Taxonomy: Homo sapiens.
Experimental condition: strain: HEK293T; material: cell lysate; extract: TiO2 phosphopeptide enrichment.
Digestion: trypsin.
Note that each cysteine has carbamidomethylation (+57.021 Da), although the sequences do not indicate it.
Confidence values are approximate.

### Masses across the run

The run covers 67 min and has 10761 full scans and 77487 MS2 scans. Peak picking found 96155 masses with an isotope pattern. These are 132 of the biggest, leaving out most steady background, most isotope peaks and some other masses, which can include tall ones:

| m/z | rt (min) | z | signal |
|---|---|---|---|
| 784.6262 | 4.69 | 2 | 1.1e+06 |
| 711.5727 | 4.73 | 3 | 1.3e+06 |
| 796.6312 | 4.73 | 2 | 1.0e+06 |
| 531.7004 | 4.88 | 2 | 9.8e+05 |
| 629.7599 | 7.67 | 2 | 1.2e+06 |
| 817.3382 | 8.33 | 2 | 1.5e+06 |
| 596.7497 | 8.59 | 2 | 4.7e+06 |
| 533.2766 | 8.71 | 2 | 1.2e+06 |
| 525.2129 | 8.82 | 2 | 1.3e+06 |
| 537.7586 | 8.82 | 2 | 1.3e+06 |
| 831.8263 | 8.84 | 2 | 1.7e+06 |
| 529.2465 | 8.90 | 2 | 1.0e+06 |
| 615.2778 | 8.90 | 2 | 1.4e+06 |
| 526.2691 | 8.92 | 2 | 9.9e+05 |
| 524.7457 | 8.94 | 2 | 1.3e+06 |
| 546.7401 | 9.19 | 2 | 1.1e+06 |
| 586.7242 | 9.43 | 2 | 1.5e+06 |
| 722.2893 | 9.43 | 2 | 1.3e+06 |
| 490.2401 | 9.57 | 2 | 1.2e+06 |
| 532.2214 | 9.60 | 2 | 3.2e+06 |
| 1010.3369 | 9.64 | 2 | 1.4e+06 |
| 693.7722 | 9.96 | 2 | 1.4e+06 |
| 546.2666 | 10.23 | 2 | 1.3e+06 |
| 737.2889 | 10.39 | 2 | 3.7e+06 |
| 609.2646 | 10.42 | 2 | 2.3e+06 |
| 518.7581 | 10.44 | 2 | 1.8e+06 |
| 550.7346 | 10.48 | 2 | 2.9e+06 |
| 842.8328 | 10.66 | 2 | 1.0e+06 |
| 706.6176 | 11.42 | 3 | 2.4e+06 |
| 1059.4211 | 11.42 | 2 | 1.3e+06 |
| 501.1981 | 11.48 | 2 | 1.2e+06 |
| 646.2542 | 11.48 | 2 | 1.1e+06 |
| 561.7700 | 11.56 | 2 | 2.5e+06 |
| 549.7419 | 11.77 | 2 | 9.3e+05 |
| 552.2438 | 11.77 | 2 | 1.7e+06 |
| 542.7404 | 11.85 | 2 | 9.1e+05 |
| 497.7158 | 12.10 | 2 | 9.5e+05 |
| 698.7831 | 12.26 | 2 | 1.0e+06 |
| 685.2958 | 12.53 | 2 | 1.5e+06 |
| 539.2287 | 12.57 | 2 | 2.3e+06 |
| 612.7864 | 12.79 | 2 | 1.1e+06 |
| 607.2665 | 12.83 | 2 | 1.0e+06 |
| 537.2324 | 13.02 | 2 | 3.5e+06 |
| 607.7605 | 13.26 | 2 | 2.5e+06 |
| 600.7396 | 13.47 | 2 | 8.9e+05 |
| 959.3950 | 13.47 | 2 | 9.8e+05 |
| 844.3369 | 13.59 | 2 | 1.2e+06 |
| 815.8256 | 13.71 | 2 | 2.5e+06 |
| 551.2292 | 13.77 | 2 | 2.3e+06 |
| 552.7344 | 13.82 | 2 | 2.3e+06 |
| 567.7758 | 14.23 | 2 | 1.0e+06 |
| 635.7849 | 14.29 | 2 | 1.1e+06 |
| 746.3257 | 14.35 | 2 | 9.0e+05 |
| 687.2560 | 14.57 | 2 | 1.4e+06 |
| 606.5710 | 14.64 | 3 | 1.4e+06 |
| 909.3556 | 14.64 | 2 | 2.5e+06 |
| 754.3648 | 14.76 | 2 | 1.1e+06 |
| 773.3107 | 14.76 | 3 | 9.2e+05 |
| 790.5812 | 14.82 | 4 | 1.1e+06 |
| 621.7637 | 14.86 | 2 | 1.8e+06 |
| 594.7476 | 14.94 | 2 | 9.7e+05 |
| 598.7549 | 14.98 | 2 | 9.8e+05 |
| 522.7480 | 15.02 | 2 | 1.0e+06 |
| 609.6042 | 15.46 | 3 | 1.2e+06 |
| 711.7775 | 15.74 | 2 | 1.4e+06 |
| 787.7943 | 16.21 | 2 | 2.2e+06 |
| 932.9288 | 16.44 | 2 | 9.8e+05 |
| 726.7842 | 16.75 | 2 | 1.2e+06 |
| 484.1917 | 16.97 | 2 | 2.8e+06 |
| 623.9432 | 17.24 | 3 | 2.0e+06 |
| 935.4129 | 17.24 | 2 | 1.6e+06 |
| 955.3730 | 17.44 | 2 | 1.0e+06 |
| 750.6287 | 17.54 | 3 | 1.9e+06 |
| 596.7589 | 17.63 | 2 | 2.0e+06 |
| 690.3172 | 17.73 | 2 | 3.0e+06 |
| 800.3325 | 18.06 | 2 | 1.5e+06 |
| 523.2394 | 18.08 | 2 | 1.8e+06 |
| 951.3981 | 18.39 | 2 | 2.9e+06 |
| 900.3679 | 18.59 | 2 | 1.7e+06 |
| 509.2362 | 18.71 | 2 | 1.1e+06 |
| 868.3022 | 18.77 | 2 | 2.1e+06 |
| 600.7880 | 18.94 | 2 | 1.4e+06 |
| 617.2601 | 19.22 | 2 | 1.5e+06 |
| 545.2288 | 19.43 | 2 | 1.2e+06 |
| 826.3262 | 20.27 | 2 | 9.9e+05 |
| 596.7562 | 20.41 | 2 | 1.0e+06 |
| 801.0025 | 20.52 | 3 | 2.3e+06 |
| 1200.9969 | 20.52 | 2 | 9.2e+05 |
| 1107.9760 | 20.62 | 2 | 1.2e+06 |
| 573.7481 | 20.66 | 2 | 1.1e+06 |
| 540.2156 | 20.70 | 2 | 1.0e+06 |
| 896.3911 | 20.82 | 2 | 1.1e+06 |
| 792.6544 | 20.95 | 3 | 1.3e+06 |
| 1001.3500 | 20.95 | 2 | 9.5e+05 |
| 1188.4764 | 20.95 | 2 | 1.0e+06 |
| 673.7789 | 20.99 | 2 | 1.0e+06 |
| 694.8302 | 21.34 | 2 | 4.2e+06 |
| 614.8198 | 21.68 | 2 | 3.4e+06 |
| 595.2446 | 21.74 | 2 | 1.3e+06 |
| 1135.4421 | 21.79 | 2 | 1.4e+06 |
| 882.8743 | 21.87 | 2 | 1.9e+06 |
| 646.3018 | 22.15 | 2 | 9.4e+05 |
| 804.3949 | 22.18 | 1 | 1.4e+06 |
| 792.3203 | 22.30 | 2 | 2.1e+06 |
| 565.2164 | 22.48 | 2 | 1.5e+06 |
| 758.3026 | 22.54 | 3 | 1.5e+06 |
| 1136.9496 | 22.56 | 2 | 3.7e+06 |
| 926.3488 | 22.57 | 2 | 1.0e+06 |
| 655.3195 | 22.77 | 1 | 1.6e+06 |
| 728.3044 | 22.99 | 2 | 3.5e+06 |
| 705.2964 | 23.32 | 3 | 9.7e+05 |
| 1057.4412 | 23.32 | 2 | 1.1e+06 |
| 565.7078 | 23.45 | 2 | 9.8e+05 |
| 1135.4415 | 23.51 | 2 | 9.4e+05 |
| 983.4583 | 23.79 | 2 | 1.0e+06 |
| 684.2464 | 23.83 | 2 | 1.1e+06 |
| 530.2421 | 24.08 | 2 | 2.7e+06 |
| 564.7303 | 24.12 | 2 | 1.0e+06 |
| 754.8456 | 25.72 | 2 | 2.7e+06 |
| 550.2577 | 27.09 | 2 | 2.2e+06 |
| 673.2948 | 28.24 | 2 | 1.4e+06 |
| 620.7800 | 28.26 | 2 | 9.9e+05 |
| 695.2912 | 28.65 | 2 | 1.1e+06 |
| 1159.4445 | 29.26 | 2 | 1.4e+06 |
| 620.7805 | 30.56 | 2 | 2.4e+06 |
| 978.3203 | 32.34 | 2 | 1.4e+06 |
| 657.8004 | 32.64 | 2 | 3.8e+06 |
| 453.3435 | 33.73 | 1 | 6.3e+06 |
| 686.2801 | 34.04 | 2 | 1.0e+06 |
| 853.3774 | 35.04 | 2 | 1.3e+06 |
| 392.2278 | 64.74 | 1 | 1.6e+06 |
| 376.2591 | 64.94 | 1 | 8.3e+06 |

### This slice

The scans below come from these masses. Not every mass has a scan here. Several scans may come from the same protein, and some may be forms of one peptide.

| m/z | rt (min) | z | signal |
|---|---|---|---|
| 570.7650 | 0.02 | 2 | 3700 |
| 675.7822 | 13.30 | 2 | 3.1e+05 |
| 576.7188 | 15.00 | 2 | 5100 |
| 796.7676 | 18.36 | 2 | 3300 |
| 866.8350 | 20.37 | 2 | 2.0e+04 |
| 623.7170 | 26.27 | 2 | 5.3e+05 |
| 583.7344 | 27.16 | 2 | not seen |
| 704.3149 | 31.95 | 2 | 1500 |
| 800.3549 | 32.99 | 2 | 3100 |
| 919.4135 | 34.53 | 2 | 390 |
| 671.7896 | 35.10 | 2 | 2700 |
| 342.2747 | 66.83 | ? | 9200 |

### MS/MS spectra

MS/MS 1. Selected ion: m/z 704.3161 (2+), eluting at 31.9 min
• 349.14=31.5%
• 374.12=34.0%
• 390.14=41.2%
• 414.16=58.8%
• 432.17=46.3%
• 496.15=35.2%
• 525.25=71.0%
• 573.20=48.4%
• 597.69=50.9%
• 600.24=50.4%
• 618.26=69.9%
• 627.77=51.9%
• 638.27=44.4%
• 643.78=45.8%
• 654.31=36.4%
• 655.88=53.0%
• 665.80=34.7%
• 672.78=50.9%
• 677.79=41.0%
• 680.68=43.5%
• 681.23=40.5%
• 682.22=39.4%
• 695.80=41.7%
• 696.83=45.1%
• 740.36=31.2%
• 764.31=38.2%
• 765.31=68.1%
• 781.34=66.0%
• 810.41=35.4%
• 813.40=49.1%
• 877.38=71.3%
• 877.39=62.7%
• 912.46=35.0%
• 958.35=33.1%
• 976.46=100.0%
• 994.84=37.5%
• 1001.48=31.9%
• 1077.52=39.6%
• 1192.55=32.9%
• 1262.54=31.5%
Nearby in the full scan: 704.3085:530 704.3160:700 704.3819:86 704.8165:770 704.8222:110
Ions assigned:
- 390.14: y2
- 764.31: y5
- 877.39: y6
- 976.46: y7
- 1077.52: y8
- 1192.55: y9
- 432.17: b4
- 600.24: y4-NH3
- 813.40: y6-CH4SO
- 414.16: b4-H2O
- 1001.48: b9-NH3
- 695.80: precursor-NH3++
Interpretation: SQDTVLM(ox)NLY(ph)K 0.99
Protein: Pre-rRNA-processing protein TSR1 homolog (TSR1, Q2NL82)

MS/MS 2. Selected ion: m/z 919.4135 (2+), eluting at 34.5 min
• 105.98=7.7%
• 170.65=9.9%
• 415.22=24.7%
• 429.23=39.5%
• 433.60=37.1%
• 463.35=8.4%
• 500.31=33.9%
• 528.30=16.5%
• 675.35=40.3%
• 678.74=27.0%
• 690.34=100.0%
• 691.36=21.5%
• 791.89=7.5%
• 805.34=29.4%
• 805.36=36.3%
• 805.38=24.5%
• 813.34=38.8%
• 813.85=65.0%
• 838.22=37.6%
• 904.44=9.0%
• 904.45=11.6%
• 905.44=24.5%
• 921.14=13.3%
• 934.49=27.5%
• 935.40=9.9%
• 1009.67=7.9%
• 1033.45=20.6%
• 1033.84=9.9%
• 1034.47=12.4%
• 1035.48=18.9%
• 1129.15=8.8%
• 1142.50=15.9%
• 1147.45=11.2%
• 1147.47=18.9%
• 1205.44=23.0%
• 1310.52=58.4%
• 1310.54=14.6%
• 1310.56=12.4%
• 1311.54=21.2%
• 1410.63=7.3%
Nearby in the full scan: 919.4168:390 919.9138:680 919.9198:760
Ions assigned:
- 690.34: y6
- 805.36: y7
- 904.44: y8
- 1147.47: y9
- 1310.52: y10
- 813.34: y13++
- 429.23: b4
- 528.30: b5
- 691.36: b6
- 1033.45: b8
- 813.85: y13++ 13C
Interpretation: VITDVYY(ph)VDGTEVER 0.99
Protein: TP53-binding protein 1 (TP53BP1, Q12888)

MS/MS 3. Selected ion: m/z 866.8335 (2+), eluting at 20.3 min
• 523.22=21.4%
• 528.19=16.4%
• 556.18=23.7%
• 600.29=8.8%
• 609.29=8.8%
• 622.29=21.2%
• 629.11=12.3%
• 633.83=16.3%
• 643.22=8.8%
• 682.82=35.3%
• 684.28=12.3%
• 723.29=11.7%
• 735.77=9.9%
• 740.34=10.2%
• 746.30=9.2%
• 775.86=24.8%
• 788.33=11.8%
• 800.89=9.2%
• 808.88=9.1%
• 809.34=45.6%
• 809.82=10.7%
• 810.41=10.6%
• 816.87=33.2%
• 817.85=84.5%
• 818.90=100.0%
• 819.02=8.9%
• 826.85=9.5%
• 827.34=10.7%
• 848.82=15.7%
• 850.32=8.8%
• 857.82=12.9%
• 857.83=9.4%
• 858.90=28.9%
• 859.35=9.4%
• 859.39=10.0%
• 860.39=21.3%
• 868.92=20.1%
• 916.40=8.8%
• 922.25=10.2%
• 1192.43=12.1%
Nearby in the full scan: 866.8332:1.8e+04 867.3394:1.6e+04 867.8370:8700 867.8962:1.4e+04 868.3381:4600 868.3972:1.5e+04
Ions assigned:
- 523.22: y4
- 622.29: y5
- 723.29: y12++
- 556.18: b5
- 643.22: b6
- 1192.43: b11-H2O
- 528.19: a5
- 817.85: precursor-H3PO4++
- 857.83: precursor-H2O++
Interpretation: DGDMHSS(ph)SLTVECSK 0.45; else DGDMHSSS(ph)LTVECSK 0.30; else DGDMHS(ph)SSLTVECSK 0.10; else DGDMHSSSLT(ph)VECSK 0.05
These differ only in where the modification sits.
Protein: TP53-binding protein 1 (TP53BP1, Q12888)

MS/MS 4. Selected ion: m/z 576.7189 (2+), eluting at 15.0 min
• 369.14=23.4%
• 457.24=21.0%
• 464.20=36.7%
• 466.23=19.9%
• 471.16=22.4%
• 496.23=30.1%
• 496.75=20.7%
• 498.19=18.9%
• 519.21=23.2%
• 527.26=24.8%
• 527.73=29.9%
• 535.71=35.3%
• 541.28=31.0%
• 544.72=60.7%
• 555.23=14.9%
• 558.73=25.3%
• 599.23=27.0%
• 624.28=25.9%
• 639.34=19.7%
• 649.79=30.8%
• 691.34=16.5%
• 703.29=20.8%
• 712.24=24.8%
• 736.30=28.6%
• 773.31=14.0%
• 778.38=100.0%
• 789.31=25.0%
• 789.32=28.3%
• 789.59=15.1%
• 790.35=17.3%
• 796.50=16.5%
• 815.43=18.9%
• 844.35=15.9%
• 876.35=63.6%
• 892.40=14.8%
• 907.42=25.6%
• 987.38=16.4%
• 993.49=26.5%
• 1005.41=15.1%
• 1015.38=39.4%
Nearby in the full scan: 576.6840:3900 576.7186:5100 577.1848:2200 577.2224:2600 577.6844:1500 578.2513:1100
Ions assigned:
- 498.19: y4
- 789.32: y7
- 876.35: y8
- 1005.41: y9
- 457.24: y5-H3PO4
- 691.34: y7-H3PO4
- 778.38: y8-H3PO4
- 907.42: y9-H3PO4
- 987.38: y9-H2O
- 527.73: precursor-H3PO4++
- 544.72: precursor-CH4SO++
Interpretation: M(ox)ESSFGS(ph)PSK 0.65; else M(ox)ESSFGSPS(ph)K 0.30
These differ only in where the modification sits.
Protein: Activating transcription factor 7-interacting protein 1 (ATF7IP, Q6VMQ6)

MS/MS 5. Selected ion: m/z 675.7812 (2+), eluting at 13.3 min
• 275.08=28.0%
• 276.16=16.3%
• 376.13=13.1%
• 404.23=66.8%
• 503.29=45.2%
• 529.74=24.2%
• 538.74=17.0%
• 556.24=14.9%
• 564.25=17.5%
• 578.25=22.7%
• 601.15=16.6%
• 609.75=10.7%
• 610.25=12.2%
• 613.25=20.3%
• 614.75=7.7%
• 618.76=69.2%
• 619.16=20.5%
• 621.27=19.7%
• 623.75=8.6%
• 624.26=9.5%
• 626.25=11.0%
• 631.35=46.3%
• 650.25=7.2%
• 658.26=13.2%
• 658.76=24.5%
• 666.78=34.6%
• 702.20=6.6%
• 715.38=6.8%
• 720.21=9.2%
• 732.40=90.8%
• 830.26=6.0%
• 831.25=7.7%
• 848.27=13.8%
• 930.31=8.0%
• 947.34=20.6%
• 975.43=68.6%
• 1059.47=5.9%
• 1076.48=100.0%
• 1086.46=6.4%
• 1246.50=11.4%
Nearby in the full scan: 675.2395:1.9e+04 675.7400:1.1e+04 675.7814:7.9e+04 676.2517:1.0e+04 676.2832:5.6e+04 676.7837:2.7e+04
Ions assigned:
- 404.23: y3
- 503.29: y4
- 631.35: y5
- 732.40: y6
- 975.43: y7
- 1076.48: y8
- 538.74: y8++
- 618.76: y9++
- 275.08: b2
- 376.13: b3
- 619.16: b4
- 720.21: b5
- 848.27: b6
- 947.34: b7
- 715.38: y6-NH3
- 529.74: y8-H2O++
- 609.75: y9-H2O++
- 601.15: b4-H2O
- 702.20: b5-H2O
- 830.26: b6-H2O
- 831.25: b6-NH3
- 930.31: b7-NH3
- 666.78: precursor-H2O++
- 610.25: y9-H2O++ 13C
Interpretation: NCTY(ph)TQVQTR 0.99
Protein: Transcription elongation factor A protein 1 (TCEA1, P23193) (or a close relative)

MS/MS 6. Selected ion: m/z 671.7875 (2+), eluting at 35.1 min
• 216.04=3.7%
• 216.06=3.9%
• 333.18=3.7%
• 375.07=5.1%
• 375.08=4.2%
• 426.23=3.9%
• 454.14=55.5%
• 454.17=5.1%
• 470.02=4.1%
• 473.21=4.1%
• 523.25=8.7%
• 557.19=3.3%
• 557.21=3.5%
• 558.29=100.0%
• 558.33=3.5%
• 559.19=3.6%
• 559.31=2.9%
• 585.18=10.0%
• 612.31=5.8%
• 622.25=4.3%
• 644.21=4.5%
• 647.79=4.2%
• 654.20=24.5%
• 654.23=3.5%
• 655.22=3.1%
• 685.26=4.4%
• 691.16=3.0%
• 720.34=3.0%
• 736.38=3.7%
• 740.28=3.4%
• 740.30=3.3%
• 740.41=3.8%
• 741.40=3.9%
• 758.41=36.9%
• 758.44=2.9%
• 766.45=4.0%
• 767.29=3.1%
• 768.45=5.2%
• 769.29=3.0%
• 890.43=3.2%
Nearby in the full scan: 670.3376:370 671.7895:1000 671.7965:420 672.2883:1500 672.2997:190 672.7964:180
Ions assigned:
- 333.18: y3
- 558.29: y5
- 758.41: y7
- 454.14: b3
- 585.18: b4
- 654.20: b5-H2O
- 767.29: b6-H2O
- 557.19: a4
- 375.08: int. Y(ph)M
- 216.04: Y(ph) immonium
Interpretation: (pyro)-QVY(ph)MSLPQGEK 0.90
Protein: Glutamine synthetase (GLUL, P15104)

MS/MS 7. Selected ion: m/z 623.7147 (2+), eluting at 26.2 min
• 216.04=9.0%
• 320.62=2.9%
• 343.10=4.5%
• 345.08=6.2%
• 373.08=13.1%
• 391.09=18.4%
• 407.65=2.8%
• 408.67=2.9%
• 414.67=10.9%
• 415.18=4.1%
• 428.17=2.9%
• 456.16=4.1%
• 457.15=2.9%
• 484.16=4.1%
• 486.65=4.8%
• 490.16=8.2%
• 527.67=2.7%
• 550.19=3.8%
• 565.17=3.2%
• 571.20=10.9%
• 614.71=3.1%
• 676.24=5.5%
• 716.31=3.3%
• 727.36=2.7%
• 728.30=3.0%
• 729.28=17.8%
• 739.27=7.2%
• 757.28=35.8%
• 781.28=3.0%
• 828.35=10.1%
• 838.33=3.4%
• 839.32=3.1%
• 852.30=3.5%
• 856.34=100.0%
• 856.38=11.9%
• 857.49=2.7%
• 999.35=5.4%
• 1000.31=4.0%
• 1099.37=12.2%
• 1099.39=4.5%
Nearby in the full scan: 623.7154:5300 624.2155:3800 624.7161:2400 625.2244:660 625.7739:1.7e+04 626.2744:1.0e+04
Ions assigned:
- 391.09: y2
- 490.16: y3
- 676.24: y4
- 999.35: y7
- 456.16: b4
- 571.20: b5
- 757.28: b6
- 856.34: b7
- 1099.37: b8
- 550.19: b8++
- 373.08: y2-H2O
- 739.27: b6-H2O
- 838.33: b7-H2O
- 428.17: a4
- 729.28: a6
- 828.35: a7
- 614.71: precursor-H2O++
- 484.16: int. CAHD
- 216.04: Y(ph) immonium
Interpretation: SCAHDWVY(ph)E 0.99
Protein: Nucleoside diphosphate kinase B (NME2, P22392) (or a close relative)

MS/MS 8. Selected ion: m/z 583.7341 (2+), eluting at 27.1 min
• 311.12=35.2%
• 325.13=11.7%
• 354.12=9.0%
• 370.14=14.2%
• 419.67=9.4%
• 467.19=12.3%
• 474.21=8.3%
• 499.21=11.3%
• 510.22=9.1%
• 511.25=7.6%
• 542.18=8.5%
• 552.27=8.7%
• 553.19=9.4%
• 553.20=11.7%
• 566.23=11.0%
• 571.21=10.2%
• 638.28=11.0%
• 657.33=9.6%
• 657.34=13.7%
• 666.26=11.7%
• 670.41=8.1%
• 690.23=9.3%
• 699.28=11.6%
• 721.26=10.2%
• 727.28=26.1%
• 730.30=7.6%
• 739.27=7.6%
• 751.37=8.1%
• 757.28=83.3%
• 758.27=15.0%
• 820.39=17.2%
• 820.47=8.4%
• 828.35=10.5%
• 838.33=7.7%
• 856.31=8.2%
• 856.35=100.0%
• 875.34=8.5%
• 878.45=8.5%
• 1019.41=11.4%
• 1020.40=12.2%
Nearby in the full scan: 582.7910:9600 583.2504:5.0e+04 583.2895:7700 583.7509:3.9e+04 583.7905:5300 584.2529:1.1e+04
Relative to scan 7, this peptide measures about 79.96 Da lighter. Shared peaks include scan 7's b6 and b7. Moved by the same mass: that scan's b8 to 1019.41, y2 to 311.12.
Ions assigned:
- 311.12: y2
- 757.28: b6
- 856.35: b7
- 1019.41: b8
- 553.19: b5-H2O
- 739.27: b6-H2O
- 370.14: b6-H2O++
- 838.33: b7-H2O
- 419.67: b7-H2O++
- 828.35: a7
Interpretation: SCAHDWVYE 0.90
Protein: Nucleoside diphosphate kinase B (NME2, P22392) (or a close relative)

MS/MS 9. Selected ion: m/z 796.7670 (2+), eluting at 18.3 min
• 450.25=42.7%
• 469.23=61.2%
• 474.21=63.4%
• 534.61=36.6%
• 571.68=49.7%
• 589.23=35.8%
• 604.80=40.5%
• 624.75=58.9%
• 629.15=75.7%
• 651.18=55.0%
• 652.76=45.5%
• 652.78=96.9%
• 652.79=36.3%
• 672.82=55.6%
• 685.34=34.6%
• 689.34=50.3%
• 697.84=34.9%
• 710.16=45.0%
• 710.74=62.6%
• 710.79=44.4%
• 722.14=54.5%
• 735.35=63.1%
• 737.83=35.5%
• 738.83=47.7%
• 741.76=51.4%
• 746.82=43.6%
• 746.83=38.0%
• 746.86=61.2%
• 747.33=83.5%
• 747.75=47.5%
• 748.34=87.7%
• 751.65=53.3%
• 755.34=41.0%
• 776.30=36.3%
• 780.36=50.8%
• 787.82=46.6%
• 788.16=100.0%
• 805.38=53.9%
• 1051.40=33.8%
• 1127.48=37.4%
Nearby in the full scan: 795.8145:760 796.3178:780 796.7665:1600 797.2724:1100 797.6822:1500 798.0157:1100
Ions assigned:
- 469.23: y3
- 805.38: y6
- 589.23: y8++
- 710.74: y9++
- 788.16: b5
Interpretation: GDY(ph)Y(ph)EAHQMYR 0.90
Protein: Golgi to ER traffic protein 4 homolog (GET4, Q7L5D6)

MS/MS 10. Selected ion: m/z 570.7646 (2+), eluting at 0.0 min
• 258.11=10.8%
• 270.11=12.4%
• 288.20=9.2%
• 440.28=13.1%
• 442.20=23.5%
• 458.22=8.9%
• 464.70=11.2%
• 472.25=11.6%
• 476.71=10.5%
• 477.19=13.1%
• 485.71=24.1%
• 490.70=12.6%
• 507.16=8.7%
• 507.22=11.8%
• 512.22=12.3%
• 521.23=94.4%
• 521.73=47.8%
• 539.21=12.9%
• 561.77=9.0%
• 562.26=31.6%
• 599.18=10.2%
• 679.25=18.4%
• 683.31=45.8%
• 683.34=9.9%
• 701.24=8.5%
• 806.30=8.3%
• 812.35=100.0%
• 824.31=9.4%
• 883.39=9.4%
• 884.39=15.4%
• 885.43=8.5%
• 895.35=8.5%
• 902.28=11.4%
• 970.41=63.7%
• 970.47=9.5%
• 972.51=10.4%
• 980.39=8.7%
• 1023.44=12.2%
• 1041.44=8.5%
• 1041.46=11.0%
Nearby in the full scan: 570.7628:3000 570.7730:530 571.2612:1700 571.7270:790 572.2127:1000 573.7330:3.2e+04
Ions assigned:
- 683.31: y4
- 812.35: y5
- 883.39: y6
- 442.20: y6++
- 970.41: y7
- 485.71: y7++
- 1041.44: y8
- 521.23: y8++
- 458.22: b5
- 476.71: y7-H2O++
- 477.19: y7-NH3++
- 1023.44: y8-H2O
- 512.22: y8-H2O++
- 562.26: precursor-NH3++
Interpretation: VASAEY(ph)HRK 0.99
Protein: Mortality factor 4-like protein 2 (MORF4L2, Q15014)

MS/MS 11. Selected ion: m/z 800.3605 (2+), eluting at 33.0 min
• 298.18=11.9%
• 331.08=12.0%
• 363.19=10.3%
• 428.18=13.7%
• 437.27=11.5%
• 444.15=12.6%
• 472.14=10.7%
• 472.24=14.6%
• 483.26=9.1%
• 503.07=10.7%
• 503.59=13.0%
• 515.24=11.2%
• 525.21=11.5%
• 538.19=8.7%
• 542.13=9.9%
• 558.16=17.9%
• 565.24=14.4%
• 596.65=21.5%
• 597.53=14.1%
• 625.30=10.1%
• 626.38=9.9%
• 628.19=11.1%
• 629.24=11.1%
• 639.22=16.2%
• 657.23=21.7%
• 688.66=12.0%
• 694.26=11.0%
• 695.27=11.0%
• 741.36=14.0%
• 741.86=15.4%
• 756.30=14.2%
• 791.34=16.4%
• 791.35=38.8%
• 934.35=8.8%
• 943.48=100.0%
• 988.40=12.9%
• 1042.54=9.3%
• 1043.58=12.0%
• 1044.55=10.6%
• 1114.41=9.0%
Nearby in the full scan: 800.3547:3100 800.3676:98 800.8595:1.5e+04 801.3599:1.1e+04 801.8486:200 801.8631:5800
Ions assigned:
- 943.48: y8
- 472.24: y8++
- 1042.54: y9
- 558.16: b4
- 657.23: b5
- 639.22: b5-H2O
- 629.24: a5
- 791.35: precursor-H2O++
- 428.18: int. PSDQ
Interpretation: QADY(ph)VPSDQDLLR 0.60
Protein: Guanine nucleotide-binding protein G(s) subunit alpha isoforms short (GNAS, P63092), if the peptide is right

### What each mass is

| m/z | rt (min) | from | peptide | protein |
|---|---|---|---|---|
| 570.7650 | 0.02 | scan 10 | VASAEY(ph)HRK | MORF4L2 |
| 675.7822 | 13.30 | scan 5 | NCTY(ph)TQVQTR | TCEA1 (or a close relative) |
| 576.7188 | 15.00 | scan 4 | M(ox)ESSFGS(ph)PSK (site uncertain) | ATF7IP |
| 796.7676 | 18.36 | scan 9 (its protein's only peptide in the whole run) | GDY(ph)Y(ph)EAHQMYR | GET4 (rests on one peptide) |
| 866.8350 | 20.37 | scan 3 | DGDMHSS(ph)SLTVECSK (site uncertain) | TP53BP1 |
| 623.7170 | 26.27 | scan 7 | SCAHDWVY(ph)E | NME2 (or a close relative) |
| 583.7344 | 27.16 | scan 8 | SCAHDWVYE | NME2 (or a close relative) |
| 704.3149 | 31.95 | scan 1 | SQDTVLM(ox)NLY(ph)K | TSR1 |
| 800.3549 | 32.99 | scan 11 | QADY(ph)VPSDQDLLR (uncertain) | GNAS, if the peptide is right |
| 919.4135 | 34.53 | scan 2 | VITDVYY(ph)VDGTEVER | TP53BP1 |
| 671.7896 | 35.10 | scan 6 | (pyro)-QVY(ph)MSLPQGEK | GLUL |
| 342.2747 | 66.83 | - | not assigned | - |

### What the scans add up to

- Scans 2 and 3: 2 peptides of TP53-binding protein 1 (TP53BP1, Q12888). These scans cover residues 477-491 and 1253-1267 of its 1972 residues.